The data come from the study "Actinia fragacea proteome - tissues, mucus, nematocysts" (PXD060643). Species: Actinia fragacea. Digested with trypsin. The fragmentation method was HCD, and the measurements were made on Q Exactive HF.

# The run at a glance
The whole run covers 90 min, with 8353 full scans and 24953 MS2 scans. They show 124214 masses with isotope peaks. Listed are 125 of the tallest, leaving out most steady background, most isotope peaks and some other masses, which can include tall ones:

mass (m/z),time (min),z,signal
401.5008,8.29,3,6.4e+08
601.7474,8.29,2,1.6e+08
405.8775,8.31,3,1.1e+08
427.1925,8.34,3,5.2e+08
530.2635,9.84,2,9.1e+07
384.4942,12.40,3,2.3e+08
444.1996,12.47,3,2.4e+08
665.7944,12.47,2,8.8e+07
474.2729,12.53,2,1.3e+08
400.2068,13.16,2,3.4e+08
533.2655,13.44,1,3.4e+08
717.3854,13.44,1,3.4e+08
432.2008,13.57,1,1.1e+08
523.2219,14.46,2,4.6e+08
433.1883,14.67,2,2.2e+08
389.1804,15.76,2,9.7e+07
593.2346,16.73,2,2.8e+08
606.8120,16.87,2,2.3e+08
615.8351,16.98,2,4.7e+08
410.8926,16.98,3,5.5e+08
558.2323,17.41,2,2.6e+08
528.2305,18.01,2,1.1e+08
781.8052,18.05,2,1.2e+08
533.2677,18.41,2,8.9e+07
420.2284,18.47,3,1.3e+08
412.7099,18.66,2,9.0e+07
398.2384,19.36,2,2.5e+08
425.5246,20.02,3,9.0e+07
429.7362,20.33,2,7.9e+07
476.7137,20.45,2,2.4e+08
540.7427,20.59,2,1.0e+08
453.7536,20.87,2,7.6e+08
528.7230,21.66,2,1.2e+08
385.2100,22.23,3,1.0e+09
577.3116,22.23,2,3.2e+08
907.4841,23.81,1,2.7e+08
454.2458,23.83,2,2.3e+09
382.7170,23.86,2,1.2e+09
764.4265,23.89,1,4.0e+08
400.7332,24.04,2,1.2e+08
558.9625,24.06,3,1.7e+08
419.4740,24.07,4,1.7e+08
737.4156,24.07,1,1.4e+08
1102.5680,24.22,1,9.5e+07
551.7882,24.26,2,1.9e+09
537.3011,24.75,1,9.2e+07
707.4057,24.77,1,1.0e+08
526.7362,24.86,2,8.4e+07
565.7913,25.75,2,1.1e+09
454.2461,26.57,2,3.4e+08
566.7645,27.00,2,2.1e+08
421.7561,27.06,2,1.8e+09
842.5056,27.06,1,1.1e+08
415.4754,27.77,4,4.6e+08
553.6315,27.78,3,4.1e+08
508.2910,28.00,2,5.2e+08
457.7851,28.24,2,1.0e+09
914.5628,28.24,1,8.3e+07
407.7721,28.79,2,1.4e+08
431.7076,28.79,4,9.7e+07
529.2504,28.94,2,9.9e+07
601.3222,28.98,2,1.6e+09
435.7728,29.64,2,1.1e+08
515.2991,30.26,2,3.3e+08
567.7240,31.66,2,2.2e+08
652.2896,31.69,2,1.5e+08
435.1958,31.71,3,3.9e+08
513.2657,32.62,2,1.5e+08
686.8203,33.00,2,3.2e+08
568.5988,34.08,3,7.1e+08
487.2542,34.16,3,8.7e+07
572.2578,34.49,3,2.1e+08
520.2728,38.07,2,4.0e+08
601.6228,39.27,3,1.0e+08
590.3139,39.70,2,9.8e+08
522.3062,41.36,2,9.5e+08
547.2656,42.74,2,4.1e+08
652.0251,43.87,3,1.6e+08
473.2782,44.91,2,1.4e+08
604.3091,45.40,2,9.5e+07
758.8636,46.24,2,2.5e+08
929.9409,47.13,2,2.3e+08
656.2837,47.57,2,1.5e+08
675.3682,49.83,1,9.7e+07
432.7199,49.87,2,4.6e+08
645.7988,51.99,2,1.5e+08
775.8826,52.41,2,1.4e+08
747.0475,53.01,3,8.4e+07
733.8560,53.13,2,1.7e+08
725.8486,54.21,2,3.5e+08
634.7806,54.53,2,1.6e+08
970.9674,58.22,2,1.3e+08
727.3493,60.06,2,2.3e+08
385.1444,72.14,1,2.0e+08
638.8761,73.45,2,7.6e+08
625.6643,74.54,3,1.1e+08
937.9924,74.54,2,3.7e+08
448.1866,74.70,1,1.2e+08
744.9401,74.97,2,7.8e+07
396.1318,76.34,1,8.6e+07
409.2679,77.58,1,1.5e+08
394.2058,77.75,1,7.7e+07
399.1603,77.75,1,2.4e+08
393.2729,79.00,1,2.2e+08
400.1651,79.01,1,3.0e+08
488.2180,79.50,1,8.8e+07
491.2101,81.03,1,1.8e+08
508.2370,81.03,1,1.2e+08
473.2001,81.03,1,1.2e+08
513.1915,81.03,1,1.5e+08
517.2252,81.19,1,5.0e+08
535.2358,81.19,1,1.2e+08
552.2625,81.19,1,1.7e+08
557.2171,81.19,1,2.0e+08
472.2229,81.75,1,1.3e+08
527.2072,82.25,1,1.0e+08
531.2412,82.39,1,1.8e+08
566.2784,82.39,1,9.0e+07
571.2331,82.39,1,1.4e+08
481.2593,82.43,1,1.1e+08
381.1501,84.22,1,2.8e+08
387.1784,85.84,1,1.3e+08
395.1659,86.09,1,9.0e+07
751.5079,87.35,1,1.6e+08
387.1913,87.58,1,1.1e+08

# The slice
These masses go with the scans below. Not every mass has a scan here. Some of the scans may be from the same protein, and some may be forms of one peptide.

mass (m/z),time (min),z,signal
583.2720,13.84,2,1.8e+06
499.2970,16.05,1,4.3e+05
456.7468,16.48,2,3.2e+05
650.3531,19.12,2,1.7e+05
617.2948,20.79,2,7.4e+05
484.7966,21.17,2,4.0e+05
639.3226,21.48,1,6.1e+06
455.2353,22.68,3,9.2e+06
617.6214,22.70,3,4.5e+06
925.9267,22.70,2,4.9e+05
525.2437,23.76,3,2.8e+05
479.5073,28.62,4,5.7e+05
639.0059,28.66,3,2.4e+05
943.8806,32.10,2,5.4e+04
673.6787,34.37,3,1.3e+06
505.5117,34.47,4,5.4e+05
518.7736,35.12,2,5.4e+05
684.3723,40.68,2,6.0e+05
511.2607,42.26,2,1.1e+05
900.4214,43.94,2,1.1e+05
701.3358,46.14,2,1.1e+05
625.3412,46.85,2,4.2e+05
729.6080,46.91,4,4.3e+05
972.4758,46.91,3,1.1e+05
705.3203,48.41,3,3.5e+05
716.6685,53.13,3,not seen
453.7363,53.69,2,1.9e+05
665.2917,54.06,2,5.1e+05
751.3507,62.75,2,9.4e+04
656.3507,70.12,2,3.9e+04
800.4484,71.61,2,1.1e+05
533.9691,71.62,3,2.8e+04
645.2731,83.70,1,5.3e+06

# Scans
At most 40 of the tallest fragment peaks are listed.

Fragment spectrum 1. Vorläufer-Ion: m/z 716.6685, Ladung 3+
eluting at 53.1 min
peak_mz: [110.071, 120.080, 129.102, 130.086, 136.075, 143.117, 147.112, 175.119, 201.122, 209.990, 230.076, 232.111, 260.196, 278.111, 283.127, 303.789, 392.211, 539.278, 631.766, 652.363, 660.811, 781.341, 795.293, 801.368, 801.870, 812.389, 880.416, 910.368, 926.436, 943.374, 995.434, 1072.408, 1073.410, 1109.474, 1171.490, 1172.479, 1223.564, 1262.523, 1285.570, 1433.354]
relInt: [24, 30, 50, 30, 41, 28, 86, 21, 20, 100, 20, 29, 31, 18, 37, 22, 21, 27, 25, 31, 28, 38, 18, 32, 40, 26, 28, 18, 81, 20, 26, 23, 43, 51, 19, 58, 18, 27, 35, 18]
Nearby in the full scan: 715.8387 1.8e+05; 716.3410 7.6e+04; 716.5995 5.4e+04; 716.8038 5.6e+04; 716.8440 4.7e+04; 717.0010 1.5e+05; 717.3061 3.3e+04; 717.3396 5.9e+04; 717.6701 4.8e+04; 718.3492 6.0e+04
Candidate sequences:
1. SVLHNDDVDNINC[+57.0215]LFSGTK	99%
Source protein: tRNA wybutosine-synthesizing protein 5-like (LOC116302340, A0A6P8IL35, Actinia tenebrosa)
Ions assigned:
147.112,y1+
926.436,y8+
1109.474,b10+
129.102,y1-H2O+
781.341,b7+
652.363,y6+
120.080,F immonium
130.086,y1-NH3+
880.416,b8+
539.278,y5+
812.389,y7+
995.434,b9+
110.071,H immonium
392.211,y4+

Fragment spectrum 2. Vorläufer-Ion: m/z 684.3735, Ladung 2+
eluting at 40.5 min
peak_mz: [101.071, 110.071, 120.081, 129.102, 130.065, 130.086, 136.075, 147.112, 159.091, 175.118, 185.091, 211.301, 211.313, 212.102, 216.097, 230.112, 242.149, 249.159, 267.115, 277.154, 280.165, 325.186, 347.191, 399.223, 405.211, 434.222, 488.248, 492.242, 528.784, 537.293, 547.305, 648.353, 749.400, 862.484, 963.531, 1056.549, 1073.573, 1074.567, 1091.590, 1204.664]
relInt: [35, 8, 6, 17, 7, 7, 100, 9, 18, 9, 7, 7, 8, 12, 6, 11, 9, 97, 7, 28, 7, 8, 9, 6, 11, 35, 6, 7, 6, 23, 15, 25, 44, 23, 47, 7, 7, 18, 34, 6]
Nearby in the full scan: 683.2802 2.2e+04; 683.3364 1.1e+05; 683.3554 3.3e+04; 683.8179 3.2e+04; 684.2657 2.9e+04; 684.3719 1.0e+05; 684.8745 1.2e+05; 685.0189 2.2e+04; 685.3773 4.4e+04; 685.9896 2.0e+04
Candidate sequences:
1. YLQTLTTISAEK	98%
Source protein: Mechanosensory protein 2-like (LOC116304172, A0A6P8IS53, Actinia tenebrosa)
Ions assigned:
136.075,Y immonium
249.159,a2+
963.531,y9+
749.400,y7+
434.222,y4+
101.071,Q immonium
1091.590,y10+
277.154,b2+
648.353,y6+
537.293,y10-H2O++
862.484,y8+
129.102,y1-H2O+
547.305,y5+
212.102,int(QT-H2O)
405.211,b3+
230.112,int(QT)
242.149,int(LQ)
347.191,y3+
147.112,y1+
1073.573,y10-H2O+
130.086,y1-NH3+
488.248,b4-H2O+
1204.664,y11+

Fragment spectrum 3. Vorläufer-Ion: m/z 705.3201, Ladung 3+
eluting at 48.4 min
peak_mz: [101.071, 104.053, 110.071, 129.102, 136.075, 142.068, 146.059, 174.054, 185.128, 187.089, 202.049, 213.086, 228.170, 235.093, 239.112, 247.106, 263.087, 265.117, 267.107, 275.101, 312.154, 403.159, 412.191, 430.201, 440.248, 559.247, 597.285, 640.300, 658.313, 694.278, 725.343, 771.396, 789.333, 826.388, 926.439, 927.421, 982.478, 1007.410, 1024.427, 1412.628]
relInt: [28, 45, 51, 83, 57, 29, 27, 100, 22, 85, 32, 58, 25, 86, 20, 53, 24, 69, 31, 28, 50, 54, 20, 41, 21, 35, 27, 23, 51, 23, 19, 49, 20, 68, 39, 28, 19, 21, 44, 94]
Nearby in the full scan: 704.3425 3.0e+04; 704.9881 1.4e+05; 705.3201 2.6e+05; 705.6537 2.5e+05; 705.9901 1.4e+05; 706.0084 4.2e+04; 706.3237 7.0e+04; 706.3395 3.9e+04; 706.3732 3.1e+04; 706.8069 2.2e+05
Candidate sequences:
1. MMPDVKPDMSGVTQFDSTK	90%
Source protein: Microtubule-associated protein futsch-like (LOC116298974, A0A6P8ICI1, Actinia tenebrosa)
Ions assigned:
1412.628,y13+
235.093,a2+
129.102,y1-H2O+
826.388,y7+
312.154,int(PDV)
104.053,M immonium
926.439,y17++
101.071,Q immonium
597.285,y5+
263.087,b2+
440.248,int(PDVK)
725.343,y6+
982.478,y9+

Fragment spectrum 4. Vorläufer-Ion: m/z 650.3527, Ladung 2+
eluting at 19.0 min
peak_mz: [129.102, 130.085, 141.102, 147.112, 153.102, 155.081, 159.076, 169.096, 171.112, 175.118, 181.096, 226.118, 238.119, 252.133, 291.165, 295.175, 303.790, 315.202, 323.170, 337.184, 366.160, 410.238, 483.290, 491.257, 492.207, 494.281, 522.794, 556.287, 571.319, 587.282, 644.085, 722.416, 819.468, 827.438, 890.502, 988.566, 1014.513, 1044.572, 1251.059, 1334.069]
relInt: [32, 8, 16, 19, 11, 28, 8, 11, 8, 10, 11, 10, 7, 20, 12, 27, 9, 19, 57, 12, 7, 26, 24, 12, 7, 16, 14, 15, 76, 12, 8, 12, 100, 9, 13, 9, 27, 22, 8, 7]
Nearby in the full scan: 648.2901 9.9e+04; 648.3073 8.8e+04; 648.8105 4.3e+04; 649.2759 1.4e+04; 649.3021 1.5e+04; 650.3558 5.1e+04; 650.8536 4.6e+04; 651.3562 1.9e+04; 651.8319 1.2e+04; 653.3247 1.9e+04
Candidate sequences: unassigned

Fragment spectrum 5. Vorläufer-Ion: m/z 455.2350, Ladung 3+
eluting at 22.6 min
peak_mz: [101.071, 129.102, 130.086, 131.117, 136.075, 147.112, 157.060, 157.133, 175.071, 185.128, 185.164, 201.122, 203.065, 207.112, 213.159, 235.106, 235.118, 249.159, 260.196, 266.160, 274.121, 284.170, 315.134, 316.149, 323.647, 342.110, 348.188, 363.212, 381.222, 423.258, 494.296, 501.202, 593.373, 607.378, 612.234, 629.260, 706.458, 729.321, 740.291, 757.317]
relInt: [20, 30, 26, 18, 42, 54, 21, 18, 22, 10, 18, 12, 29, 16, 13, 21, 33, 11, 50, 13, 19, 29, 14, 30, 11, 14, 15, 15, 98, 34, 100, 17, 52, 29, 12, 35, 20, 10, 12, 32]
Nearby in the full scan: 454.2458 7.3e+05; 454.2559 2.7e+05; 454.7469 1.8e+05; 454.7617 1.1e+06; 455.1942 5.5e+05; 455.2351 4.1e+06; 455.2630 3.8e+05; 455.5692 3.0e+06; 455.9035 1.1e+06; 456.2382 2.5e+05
Candidate sequences:
1. NFQQQGNLSSLK	45%
Source protein: Kinesin-like protein KIFC3 (LOC116302291, A0A6P8IL90, Actinia tenebrosa), if the peptide is right
Ions assigned:
147.112,y1+
260.196,y2+
629.260,b5-NH3+
129.102,y1-H2O+
130.086,y1-NH3+
101.071,Q immonium
501.202,b4-NH3+

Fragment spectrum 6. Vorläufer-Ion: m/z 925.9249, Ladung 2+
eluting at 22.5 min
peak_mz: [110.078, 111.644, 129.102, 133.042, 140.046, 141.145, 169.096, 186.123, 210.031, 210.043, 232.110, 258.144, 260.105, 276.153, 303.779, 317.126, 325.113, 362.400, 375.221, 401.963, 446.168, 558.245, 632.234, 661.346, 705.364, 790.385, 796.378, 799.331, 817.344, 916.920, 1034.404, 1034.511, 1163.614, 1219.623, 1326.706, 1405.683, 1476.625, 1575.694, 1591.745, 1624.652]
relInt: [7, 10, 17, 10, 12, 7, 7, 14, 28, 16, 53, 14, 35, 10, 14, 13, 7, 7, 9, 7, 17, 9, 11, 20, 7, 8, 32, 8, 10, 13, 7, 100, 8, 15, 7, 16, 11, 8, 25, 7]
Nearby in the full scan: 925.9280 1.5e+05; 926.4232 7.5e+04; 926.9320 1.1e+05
Candidate sequences:
1. C[+57.0215]VGEGEGKPFEGTQVEK	90%
Source protein: Blue chromoprotein 2 (A0A1D7XF02, Actinia tenebrosa)
Ions assigned:
1034.511,y9+
232.110,a2+
260.105,b2+
796.378,y15++
1591.745,y15+
661.346,y6+
446.168,b4+
129.102,y1-H2O+
1405.683,y13+
1219.623,y11+
258.144,y2-H2O+
186.123,int(GK)
916.920,parent-H2O++
317.126,b3+
632.234,b6+
1476.625,b14+
133.042,a1+
276.153,y2+
817.344,b8+
375.221,y3+
799.331,b8-H2O+
790.385,y7+
1575.694,b15+

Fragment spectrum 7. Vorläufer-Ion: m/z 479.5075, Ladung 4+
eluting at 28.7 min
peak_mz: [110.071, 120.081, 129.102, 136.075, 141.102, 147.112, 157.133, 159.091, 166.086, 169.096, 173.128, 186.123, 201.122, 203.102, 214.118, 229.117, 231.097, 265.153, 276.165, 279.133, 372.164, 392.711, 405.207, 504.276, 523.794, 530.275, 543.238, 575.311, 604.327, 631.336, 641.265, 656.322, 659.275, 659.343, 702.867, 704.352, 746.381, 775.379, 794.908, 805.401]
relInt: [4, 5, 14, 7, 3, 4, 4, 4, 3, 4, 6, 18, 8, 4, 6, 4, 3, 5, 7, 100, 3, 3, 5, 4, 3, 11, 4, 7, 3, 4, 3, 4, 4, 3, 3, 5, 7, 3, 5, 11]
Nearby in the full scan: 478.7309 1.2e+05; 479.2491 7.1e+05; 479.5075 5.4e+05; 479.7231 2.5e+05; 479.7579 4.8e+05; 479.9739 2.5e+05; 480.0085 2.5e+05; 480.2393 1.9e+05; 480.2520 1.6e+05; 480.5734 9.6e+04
Candidate sequences:
1. NVIPSKDDIKTEAVETR	99%
Source protein: Microtubule-associated protein futsch-like (LOC116298974, A0A6P8ICI1, Actinia tenebrosa)
Ions assigned:
186.123,a2+
805.401,y7+
530.275,y14+++
575.311,y5+
746.381,y13++
276.165,y2+
214.118,b2+
405.207,y3+
704.352,y6+
794.908,y14++
656.322,int(PSKDDI)
504.276,y4+
543.238,int(PSKDD)
702.867,y12++
523.794,y9++

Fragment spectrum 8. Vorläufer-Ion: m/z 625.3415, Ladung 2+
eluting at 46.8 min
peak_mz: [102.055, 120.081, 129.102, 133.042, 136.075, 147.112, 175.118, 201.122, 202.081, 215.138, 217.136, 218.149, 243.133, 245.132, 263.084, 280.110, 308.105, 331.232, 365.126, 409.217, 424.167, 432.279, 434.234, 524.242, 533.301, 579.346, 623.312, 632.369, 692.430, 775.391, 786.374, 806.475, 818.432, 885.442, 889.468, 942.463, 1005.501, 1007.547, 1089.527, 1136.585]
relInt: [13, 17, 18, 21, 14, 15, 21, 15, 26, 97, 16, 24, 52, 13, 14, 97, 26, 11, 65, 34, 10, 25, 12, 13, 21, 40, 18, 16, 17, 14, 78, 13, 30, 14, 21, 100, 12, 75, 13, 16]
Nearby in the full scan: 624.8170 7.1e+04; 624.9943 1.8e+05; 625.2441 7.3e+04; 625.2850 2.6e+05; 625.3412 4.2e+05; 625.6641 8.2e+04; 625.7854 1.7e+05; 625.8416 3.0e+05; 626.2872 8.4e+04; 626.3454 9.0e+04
Candidate sequences:
1. LESNNIFTIAK	99%
Source protein: AP complex subunit beta (LOC116292641, A0A6P8HJ22, Actinia tenebrosa)
Ions assigned:
215.138,a2+
1007.547,y9+
243.133,b2+
579.346,y5+
432.279,y4+
218.149,y2+
129.102,y1-H2O+
692.430,y6+
120.081,F immonium
1136.585,y10+
147.112,y1+
201.122,y2-NH3+
102.055,E immonium
806.475,y7+
331.232,y3+

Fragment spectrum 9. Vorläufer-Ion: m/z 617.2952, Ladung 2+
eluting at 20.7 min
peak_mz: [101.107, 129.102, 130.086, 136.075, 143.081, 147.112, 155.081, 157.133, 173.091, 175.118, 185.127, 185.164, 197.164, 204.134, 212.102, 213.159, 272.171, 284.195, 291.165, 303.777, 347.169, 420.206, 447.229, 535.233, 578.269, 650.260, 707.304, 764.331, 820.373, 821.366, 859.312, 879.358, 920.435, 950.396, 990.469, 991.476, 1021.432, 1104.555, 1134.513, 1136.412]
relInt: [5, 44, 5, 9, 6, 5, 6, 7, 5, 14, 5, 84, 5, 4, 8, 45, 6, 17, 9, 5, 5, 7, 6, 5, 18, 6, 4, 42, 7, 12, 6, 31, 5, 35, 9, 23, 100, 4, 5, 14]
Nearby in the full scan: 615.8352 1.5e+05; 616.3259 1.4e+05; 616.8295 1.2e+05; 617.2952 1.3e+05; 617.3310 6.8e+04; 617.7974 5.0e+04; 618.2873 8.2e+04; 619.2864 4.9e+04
Candidate sequences:
1. VIAADGEMNASR	99%
Source protein: Mechanosensory protein 2-like (LOC116304172, A0A6P8IS53, Actinia tenebrosa)
Ions assigned:
1021.432,y10+
185.164,a2+
213.159,b2+
764.331,y7+
950.396,y9+
879.358,y8+
578.269,y5+
284.195,b3+
175.118,y1+
157.133,int(IA-CO)
143.081,int(AA)
447.229,y4+
1134.513,y11+
185.127,int(IA)
707.304,y6+

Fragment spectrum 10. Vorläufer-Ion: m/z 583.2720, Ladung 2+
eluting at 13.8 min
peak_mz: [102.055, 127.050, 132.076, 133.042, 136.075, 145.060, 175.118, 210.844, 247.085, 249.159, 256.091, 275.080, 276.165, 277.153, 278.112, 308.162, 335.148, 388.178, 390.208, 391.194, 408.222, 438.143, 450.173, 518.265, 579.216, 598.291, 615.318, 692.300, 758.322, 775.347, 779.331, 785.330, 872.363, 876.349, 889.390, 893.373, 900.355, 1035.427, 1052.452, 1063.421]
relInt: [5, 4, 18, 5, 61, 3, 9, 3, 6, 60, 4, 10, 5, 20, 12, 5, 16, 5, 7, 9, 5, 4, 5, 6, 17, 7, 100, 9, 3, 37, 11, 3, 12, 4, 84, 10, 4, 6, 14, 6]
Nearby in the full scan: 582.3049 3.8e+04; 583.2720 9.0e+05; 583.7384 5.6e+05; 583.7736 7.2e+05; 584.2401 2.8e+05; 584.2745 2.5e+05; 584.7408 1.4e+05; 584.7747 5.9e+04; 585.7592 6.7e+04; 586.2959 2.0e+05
Candidate sequences:
1. LYNC[+57.0215]PQNTR	99%
Source protein: Uncharacterized protein LOC116297541 (LOC116297541, A0A6P8I287, Actinia tenebrosa)
Ions assigned:
615.318,y5+
889.390,y7+
136.075,Y immonium
249.159,a2+
775.347,y6+
277.153,b2+
1052.452,y8+
872.363,b7-H2O+
278.112,int(YN)
275.080,int(NC[+57.0215])
391.194,b3+
175.118,y1+
598.291,y5-NH3+
390.208,y3+
518.265,y4+
247.085,int(NC[+57.0215]-CO)
1035.427,y8-NH3+
133.042,C(cam) immonium
388.178,y6++
276.165,y2+
308.162,y5++
438.143,int(YNC[+57.0215])
758.322,b6-H2O+

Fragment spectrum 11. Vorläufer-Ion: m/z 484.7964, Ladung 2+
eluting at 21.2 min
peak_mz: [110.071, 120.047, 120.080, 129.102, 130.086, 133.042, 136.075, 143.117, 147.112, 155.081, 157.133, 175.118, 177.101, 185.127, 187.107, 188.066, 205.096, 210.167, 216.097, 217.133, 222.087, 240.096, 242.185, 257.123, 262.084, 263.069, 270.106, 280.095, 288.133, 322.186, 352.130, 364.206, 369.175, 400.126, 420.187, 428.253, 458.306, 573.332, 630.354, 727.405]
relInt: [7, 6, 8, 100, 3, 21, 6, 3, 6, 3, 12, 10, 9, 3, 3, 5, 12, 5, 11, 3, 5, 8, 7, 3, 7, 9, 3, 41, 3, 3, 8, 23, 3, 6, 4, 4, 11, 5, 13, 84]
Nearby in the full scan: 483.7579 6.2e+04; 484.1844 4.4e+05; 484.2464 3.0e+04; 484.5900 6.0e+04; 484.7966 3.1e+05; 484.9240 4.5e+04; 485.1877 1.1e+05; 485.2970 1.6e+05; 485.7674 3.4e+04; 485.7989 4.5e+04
Candidate sequences:
1. KLPQQNLK	30%
Source protein: Kinesin-like protein KIF16B (LOC116308388, A0A6P8J3R7, Actinia tenebrosa), if the peptide is right
Ions assigned:
129.102,y1-H2O+
727.405,y6+
364.206,y6++
630.354,y5+
242.185,b2+
147.112,y1+
130.086,y1-NH3+

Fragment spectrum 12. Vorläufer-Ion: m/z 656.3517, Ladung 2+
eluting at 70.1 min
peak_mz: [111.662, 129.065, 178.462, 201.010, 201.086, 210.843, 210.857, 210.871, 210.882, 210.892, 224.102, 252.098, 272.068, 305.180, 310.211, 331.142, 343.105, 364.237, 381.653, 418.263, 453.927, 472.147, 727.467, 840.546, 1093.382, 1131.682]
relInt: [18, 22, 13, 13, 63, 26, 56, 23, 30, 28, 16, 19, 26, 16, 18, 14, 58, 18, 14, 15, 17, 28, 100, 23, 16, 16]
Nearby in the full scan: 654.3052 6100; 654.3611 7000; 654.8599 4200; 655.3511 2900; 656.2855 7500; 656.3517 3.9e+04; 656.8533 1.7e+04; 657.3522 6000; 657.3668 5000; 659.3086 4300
Candidate sequences:
1. [-17.0265]-QC[+57.0215]AELPLVLSAK	99%
Source protein: Nicotinamide phosphoribosyltransferase (LOC116302032, A0A6P8IK00, Actinia tenebrosa)
Ions assigned:
727.467,y7+
201.086,int(AE)
343.105,b3+
472.147,b4+
272.068,b2+
840.546,y8+
310.211,int(PLV)
364.237,y7++
305.180,y3+
418.263,y4+

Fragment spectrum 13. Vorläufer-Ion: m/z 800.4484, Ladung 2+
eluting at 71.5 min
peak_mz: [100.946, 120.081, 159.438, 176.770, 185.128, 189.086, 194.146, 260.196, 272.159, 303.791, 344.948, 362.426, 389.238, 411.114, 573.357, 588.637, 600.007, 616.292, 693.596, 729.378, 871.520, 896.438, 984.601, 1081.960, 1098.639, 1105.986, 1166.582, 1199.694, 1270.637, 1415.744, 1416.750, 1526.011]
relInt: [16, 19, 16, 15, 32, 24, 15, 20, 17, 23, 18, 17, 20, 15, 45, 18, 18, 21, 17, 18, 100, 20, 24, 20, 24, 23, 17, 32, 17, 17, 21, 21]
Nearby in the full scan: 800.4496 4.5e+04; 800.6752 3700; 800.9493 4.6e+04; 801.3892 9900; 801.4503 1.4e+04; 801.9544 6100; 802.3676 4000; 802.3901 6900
Candidate sequences:
1. LASETNIAQVLAELK	99%
Source protein: AP complex subunit beta (LOC116292641, A0A6P8HJ22, Actinia tenebrosa)
Ions assigned:
871.520,y8+
573.357,y5+
185.128,b2+
1199.694,y11+
984.601,y9+
1098.639,y10+
616.292,b6+
389.238,y3+
260.196,y2+
729.378,b7+
272.159,b3+

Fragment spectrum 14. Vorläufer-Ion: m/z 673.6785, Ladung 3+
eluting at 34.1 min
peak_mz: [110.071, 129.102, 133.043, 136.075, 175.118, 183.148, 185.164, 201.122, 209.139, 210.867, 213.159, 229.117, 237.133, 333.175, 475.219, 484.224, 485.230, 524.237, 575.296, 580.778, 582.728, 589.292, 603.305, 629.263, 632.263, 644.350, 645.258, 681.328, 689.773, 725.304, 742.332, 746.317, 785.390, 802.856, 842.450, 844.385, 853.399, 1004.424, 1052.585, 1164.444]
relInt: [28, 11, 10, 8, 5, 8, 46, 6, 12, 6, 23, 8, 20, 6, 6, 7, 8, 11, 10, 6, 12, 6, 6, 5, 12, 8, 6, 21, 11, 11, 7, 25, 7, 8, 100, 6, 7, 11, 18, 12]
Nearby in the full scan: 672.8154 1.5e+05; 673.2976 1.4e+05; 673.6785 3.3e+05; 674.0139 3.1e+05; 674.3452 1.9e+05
Candidate sequences:
1. HVETEEKNPLPTPQMLR	90%
Source protein: Microtubule-associated protein futsch-like (LOC116298974, A0A6P8ICI1, Actinia tenebrosa)
Ions assigned:
842.450,y7+
110.071,H immonium
237.133,b2+
1052.585,y9+
209.139,a2+
524.237,b9-NH3++
725.304,b6+
229.117,int(VE)
644.350,y5+
484.224,b8++
853.399,b7+
589.292,b10++
201.122,int(VE-CO)
475.219,b8-H2O++
580.778,b10-NH3++
175.118,y1+

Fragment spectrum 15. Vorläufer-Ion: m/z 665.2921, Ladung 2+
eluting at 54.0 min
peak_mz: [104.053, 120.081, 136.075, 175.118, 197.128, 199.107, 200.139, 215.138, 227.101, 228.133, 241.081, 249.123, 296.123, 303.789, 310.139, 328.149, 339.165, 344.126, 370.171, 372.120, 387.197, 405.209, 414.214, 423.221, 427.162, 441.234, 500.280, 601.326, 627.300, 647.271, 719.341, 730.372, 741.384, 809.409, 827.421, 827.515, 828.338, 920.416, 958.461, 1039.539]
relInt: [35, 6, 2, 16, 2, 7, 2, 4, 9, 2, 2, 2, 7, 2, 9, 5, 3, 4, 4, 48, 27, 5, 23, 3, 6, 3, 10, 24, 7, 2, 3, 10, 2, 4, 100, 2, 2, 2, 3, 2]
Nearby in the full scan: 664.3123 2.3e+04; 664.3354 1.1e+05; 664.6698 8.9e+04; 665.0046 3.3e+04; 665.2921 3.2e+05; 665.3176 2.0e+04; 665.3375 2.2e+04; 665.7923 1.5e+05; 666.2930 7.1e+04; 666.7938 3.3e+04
Candidate sequences:
1. [-17.0265]-QEMMPETLPDR	99%
Source protein: Microtubule-associated protein futsch-like (LOC116298974, A0A6P8ICI1, Actinia tenebrosa)
Ions assigned:
827.421,y7+
372.120,b3+
104.053,M immonium
387.197,y3+
601.326,y5+
414.214,y7++
175.118,y1+
500.280,y4+
730.372,y6+
227.101,int(PE)
310.139,int(PET-H2O)
199.107,int(PE-CO)
328.149,int(PET)
405.209,y7-H2O++
344.126,a3+
215.138,int(TL)
370.171,y3-NH3+
809.409,y7-H2O+
958.461,y8+
441.234,int(PETL)
197.128,int(TL-H2O)
241.081,b2+

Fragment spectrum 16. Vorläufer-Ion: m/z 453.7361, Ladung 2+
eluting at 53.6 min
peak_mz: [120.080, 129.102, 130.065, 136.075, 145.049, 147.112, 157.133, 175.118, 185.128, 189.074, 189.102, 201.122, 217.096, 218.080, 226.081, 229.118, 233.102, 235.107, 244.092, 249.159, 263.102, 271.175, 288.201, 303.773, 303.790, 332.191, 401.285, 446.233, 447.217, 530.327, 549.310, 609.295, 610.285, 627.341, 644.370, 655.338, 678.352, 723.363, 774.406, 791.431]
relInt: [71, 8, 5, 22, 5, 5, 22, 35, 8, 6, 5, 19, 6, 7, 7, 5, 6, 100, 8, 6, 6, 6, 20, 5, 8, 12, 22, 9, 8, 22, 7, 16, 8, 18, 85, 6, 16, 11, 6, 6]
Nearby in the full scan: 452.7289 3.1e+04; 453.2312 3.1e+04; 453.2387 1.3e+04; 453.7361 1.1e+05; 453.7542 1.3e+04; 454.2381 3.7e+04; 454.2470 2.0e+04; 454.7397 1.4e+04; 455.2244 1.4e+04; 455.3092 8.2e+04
Candidate sequences: unidentified

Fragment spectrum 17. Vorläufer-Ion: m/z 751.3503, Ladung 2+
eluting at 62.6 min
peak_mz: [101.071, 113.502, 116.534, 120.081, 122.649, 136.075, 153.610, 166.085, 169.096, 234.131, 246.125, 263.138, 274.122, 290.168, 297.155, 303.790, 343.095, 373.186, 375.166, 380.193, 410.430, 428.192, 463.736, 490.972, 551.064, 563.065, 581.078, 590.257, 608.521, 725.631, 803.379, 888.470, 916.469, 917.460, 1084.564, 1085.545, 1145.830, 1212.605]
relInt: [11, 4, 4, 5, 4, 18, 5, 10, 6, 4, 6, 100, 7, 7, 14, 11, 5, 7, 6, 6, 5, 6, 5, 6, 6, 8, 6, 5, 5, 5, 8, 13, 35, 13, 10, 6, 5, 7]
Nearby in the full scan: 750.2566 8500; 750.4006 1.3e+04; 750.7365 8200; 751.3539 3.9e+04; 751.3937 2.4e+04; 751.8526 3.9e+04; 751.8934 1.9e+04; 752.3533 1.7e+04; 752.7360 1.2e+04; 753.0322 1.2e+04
Candidate sequences:
1. C[+57.0215]LTASGISGTYQPF	85%
Source protein: Sorcin-like isoform X1 (LOC116305206, A0A6P8IVC6, Actinia tenebrosa)
Ions assigned:
263.138,y2+
136.075,Y immonium
101.071,Q immonium
166.085,y1+
274.122,b2+
373.186,y3-H2O+
375.166,b3+
428.192,b4-H2O+
246.125,a2+
590.257,b6+
120.081,F immonium

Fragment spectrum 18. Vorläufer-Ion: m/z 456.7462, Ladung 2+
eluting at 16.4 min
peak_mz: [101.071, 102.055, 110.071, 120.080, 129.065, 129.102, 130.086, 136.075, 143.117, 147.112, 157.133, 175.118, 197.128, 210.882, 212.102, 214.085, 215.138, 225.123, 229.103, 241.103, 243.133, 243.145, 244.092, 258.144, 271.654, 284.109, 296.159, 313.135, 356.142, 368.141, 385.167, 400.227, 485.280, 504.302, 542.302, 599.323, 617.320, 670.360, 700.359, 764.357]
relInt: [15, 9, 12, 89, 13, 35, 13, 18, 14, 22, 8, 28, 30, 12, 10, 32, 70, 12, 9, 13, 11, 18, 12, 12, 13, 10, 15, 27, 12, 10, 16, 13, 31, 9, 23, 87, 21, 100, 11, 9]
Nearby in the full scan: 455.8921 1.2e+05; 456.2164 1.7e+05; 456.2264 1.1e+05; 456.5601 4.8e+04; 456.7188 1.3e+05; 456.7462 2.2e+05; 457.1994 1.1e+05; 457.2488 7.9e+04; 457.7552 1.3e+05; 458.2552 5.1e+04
Candidate sequences:
1. ELAGGPNVR	98%
Source protein: Uncharacterized protein LOC116299197 (LOC116299197, A0A6P8I555, Actinia tenebrosa)
Ions assigned:
670.360,y7+
599.323,y6+
215.138,a2+
485.280,y4+
175.118,y1+
542.302,y5+
243.145,y4++
296.159,b3-H2O+
101.071,int(AG-CO)
271.654,y5++
129.065,int(AG)
225.123,b2-H2O+
243.133,b2+
212.102,int(PN)
102.055,a1+

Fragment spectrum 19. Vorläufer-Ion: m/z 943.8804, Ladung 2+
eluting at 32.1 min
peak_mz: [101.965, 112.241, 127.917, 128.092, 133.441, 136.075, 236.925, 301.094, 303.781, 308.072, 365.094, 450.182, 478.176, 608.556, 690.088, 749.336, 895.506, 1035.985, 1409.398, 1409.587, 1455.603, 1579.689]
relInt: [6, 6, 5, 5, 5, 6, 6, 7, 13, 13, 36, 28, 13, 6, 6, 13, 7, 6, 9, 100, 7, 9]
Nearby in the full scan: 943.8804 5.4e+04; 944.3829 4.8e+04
Candidate sequences:
1. C[+57.0215]M[+15.9949]GIPC[+57.0215]STNTPC[+57.0215]GPYR	90%
Source protein: Uncharacterized protein LOC116297541 (LOC116297541, A0A6P8I287, Actinia tenebrosa)
Ions assigned:
1409.587,y12+
365.094,b3+
450.182,a4+
478.176,b4+
308.072,b2+
749.336,y6+
1579.689,y14+
301.094,b3-CH4SO+
136.075,Y immonium

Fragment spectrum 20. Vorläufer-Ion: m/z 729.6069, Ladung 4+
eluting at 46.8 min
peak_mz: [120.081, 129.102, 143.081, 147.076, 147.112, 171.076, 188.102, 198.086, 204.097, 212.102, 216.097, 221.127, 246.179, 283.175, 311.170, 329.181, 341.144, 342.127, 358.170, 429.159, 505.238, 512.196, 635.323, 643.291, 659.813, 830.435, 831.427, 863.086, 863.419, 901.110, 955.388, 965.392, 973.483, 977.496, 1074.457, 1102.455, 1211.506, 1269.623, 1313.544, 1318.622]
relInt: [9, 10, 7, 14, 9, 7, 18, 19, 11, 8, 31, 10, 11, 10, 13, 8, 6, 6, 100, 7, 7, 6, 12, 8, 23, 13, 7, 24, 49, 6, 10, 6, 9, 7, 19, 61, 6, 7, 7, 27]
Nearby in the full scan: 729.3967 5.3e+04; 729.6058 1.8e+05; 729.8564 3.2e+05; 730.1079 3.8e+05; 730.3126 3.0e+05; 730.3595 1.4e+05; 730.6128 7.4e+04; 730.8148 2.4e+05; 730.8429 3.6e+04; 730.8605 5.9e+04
Candidate sequences:
1. NTLPSDETIKQELQPDEFPDRSEVK	90%
Source protein: Microtubule-associated protein futsch-like (LOC116298974, A0A6P8ICI1, Actinia tenebrosa)
Ions assigned:
863.419,y22+++ M+1
216.097,b2+
1318.622,y11+
863.086,y22+++
659.813,y11++
198.086,b2-H2O+
188.102,a2+
311.170,b3-H2O+
830.435,y7+
246.179,y2+
129.102,y1-H2O+
147.112,y1+
120.081,F immonium
329.181,b3+
643.291,int(PSDETI)
429.159,int(PSDE)
977.496,y8+
342.127,int(PDE)
341.144,int(QPD)

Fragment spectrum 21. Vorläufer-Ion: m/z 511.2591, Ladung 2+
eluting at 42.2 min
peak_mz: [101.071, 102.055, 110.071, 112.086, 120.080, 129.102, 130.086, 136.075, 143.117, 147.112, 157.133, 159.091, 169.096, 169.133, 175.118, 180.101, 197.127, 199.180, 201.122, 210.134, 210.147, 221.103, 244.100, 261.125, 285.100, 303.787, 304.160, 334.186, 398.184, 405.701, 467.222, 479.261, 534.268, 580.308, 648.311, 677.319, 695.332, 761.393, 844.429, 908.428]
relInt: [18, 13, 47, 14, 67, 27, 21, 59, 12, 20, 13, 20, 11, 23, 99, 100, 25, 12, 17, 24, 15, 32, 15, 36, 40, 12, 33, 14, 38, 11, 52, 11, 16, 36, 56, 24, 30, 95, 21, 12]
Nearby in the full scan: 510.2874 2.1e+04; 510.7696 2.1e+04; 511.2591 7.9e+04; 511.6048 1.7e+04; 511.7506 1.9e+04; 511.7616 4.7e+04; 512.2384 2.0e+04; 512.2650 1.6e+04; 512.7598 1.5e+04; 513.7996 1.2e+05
Candidate sequences:
1. LM[+15.9949]INMLDR	99%
Source protein: Sorcin-like isoform X1 (LOC116305206, A0A6P8IVC6, Actinia tenebrosa)
Ions assigned:
175.118,y1+
761.393,y6+
648.311,y5+
261.125,b2+
197.127,b2-CH4SO+
844.429,y7-CH4SO+
534.268,y4+
112.086,R-NH3 immonium
908.428,y7+
479.261,parent-CH4SO++

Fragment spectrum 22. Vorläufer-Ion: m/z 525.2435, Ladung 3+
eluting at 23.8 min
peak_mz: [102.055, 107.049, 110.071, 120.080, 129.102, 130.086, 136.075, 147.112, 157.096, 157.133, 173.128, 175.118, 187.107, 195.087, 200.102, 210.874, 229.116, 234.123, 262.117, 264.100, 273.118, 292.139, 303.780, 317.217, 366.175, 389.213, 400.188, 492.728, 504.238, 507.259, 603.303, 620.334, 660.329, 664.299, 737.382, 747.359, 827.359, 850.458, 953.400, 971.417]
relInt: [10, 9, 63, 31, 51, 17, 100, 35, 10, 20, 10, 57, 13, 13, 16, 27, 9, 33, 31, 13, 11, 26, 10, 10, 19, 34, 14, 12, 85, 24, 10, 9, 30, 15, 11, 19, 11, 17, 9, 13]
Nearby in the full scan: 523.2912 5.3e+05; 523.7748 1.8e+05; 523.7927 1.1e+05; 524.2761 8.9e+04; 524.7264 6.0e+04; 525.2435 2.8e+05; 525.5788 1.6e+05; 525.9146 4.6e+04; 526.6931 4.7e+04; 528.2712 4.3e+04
Candidate sequences:
1. IDHPSGGYSGVDVDR	99%
Source protein: tRNA wybutosine-synthesizing protein 5-like (LOC116302340, A0A6P8IL35, Actinia tenebrosa)
Ions assigned:
136.075,Y immonium
504.238,y4+
110.071,H immonium
175.118,y1+
129.102,int(GV-CO)
389.213,y3+
660.329,y6+
366.175,b3+
747.359,y7+
664.299,b7+
971.417,b10+
827.359,b8+
273.118,y2-NH3+
603.303,y5+
157.096,int(GV)
953.400,b10-H2O+
229.116,b2+

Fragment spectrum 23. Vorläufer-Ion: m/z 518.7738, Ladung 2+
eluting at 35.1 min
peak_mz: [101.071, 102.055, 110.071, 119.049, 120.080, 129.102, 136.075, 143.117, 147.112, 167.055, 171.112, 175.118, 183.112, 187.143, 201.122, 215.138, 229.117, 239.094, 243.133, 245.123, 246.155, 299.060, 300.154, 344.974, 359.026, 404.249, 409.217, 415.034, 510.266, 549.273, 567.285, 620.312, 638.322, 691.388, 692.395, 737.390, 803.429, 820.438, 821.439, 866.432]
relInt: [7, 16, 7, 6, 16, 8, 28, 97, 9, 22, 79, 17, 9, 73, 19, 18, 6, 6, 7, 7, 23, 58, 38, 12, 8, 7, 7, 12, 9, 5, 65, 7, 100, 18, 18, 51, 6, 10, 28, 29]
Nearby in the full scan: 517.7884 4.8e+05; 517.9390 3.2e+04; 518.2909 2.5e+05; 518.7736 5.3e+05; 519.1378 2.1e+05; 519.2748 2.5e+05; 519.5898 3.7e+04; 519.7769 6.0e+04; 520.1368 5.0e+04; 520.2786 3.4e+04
Candidate sequences:
1. GLEVAGTFSR	99%
Source protein: AP complex subunit beta (LOC116292641, A0A6P8HJ22, Actinia tenebrosa)
Ions assigned:
638.322,y6+
143.117,a2+
171.112,b2+
567.285,y5+
737.390,y7+
300.154,b3+
866.432,y8+
201.122,int(EV-CO)
215.138,int(LE-CO)
175.118,y1+
102.055,E immonium
120.080,F immonium
510.266,y4+
620.312,y6-H2O+
409.217,y3+
243.133,int(LE)
245.123,y2-NH3+
229.117,int(EV)
549.273,y5-H2O+

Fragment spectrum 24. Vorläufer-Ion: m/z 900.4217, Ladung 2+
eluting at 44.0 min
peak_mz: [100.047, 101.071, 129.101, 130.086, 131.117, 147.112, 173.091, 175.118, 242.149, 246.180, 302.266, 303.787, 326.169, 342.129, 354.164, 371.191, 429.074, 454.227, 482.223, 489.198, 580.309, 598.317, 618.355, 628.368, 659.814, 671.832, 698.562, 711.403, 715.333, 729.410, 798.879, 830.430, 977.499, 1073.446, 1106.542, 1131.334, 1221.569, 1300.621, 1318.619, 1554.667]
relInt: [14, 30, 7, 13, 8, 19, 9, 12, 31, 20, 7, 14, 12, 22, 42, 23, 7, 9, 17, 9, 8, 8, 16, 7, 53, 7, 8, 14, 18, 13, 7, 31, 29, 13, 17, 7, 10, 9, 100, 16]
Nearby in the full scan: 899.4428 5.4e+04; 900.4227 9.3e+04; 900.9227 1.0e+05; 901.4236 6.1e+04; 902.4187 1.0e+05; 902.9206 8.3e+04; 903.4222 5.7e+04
Compared with scan 20, the neutral mass is about 1115.57 Da lighter. The peaks in common include scan 20's y1+, y2+, y7+, y8+, y11+ and y11++.
Candidate sequences:
1. [-17.0265]-QELQPDEFPDRSEVK	99%
Source protein: Microtubule-associated protein futsch-like (LOC116298974, A0A6P8ICI1, Actinia tenebrosa)
Ions assigned:
1318.619,y11+
659.814,y11++
354.164,b3+
830.430,y7+
242.149,int(LQ)
101.071,Q immonium
977.499,y8+
371.191,int(ELQ)
342.129,int(PDE)
246.180,y2+
147.112,y1+
715.333,y12-NH3++
482.223,b4+
1106.542,y9+
618.355,y5+
1554.667,b13+
130.086,y1-NH3+
326.169,a3+
1221.569,y10+
454.227,a4+
489.198,int(PDEF)
1300.621,y11-H2O+
129.101,y1-H2O+

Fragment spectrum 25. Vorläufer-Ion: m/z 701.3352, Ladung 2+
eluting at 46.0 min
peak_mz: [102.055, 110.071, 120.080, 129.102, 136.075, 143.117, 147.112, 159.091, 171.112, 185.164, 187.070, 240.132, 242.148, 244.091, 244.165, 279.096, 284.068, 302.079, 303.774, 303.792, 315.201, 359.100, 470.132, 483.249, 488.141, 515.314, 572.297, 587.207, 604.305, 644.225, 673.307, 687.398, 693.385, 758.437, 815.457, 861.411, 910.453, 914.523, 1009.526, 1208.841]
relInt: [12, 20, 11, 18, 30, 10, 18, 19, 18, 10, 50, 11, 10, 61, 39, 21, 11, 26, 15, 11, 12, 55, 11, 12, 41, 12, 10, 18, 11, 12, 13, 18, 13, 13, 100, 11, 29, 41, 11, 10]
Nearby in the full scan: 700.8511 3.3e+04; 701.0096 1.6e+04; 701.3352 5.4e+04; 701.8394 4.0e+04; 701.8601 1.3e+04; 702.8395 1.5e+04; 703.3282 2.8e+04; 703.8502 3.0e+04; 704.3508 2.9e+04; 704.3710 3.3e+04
Candidate sequences:
1. C[+39.9949]TGGEVGATASLAPK	70%
Source protein: Large ribosomal subunit protein uL11 (LOC116308597, A0A6P8J5F6, Actinia tenebrosa), if the peptide is right
Ions assigned:
815.457,y9+
244.091,int(GGE)
359.100,b4+
187.070,int(GE)
488.141,b5+
914.523,y10+
244.165,y2+
302.079,b3+
129.102,y1-H2O+
587.207,b6+
147.112,y1+
687.398,y7+
758.437,y8+
315.201,y3+
515.314,y5+
102.055,E immonium
644.225,b7+
470.132,b5-H2O+
284.068,b3-H2O+

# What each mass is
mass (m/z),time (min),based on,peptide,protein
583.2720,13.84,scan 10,LYNC[+57.0215]PQNTR,Uncharacterized protein LOC116297541 (A0A6P8I287)
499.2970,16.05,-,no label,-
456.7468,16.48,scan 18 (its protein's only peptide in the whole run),ELAGGPNVR,Uncharacterized protein LOC116299197 (A0A6P8I555) (rests on one peptide)
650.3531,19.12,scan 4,no label,-
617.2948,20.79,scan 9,VIAADGEMNASR,Mechanosensory protein 2-like (A0A6P8IS53)
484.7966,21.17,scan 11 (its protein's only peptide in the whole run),KLPQQNLK (only a guess),"Kinesin-like protein KIF16B (A0A6P8J3R7), if the peptide is right (rests on one peptide)"
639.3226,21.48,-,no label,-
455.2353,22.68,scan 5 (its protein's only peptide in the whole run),NFQQQGNLSSLK (only a guess),"Kinesin-like protein KIFC3 (A0A6P8IL90), if the peptide is right (rests on one peptide)"
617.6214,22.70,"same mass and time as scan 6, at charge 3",C[+57.0215]VGEGEGKPFEGTQVEK,Blue chromoprotein 2 (A0A1D7XF02)
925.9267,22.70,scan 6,C[+57.0215]VGEGEGKPFEGTQVEK,Blue chromoprotein 2 (A0A1D7XF02)
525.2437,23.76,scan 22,IDHPSGGYSGVDVDR,tRNA wybutosine-synthesizing protein 5-like (A0A6P8IL35)
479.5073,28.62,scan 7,NVIPSKDDIKTEAVETR,Microtubule-associated protein futsch-like (A0A6P8ICI1)
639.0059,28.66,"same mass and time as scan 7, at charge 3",NVIPSKDDIKTEAVETR,Microtubule-associated protein futsch-like (A0A6P8ICI1)
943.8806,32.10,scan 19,C[+57.0215]M[+15.9949]GIPC[+57.0215]STNTPC[+57.0215]GPYR,Uncharacterized protein LOC116297541 (A0A6P8I287)
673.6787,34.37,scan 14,HVETEEKNPLPTPQMLR,Microtubule-associated protein futsch-like (A0A6P8ICI1)
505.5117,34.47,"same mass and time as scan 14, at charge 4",HVETEEKNPLPTPQMLR,Microtubule-associated protein futsch-like (A0A6P8ICI1)
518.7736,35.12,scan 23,GLEVAGTFSR,AP complex subunit beta (A0A6P8HJ22)
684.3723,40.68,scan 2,YLQTLTTISAEK,Mechanosensory protein 2-like (A0A6P8IS53)
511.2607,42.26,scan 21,LM[+15.9949]INMLDR,Sorcin-like isoform X1 (A0A6P8IVC6)
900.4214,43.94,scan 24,[-17.0265]-QELQPDEFPDRSEVK,Microtubule-associated protein futsch-like (A0A6P8ICI1)
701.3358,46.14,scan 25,C[+39.9949]TGGEVGATASLAPK (uncertain),"Large ribosomal subunit protein uL11 (A0A6P8J5F6), if the peptide is right"
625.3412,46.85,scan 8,LESNNIFTIAK,AP complex subunit beta (A0A6P8HJ22)
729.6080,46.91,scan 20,NTLPSDETIKQELQPDEFPDRSEVK,Microtubule-associated protein futsch-like (A0A6P8ICI1)
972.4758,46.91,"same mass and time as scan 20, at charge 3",NTLPSDETIKQELQPDEFPDRSEVK,Microtubule-associated protein futsch-like (A0A6P8ICI1)
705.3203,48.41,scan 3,MMPDVKPDMSGVTQFDSTK,Microtubule-associated protein futsch-like (A0A6P8ICI1)
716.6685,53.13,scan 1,SVLHNDDVDNINC[+57.0215]LFSGTK,tRNA wybutosine-synthesizing protein 5-like (A0A6P8IL35)
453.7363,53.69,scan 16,no label,-
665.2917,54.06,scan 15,[-17.0265]-QEMMPETLPDR,Microtubule-associated protein futsch-like (A0A6P8ICI1)
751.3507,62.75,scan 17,C[+57.0215]LTASGISGTYQPF,Sorcin-like isoform X1 (A0A6P8IVC6)
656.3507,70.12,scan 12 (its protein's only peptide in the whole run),[-17.0265]-QC[+57.0215]AELPLVLSAK,Nicotinamide phosphoribosyltransferase (A0A6P8IK00) (rests on one peptide)
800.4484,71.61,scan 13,LASETNIAQVLAELK,AP complex subunit beta (A0A6P8HJ22)
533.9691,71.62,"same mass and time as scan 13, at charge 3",LASETNIAQVLAELK,AP complex subunit beta (A0A6P8HJ22)
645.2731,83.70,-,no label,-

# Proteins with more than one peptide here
- Scans 1 and 22: 2 peptides of tRNA wybutosine-synthesizing protein 5-like (LOC116302340, A0A6P8IL35, Actinia tenebrosa). These scans cover residues 179-197 and 213-227 of its 436 residues.
- Scans 2 and 9: 2 peptides of Mechanosensory protein 2-like (LOC116304172, A0A6P8IS53, Actinia tenebrosa). These scans cover residues 219-230 and 250-261 of its 282 residues.
- Scans 3, 7, 14, 15, 20 and 24: 6 peptides of Microtubule-associated protein futsch-like (LOC116298974, A0A6P8ICI1, Actinia tenebrosa). These scans cover residues 28-52, 117-135, 174-190, 267-277 and 297-313 of its 348 residues.
- Scans 8, 13 and 23: 3 peptides of AP complex subunit beta (LOC116292641, A0A6P8HJ22, Actinia tenebrosa). These scans cover residues 346-360, 724-733 and 870-880 of its 939 residues.
- Scans 10 and 19: 2 peptides of Uncharacterized protein LOC116297541 (LOC116297541, A0A6P8I287, Actinia tenebrosa). These scans cover residues 57-65 and 68-83 of its 287 residues.
- Scans 17 and 21: 2 peptides of Sorcin-like isoform X1 (LOC116305206, A0A6P8IVC6, Actinia tenebrosa). These scans cover residues 49-62 and 69-76 of its 190 residues.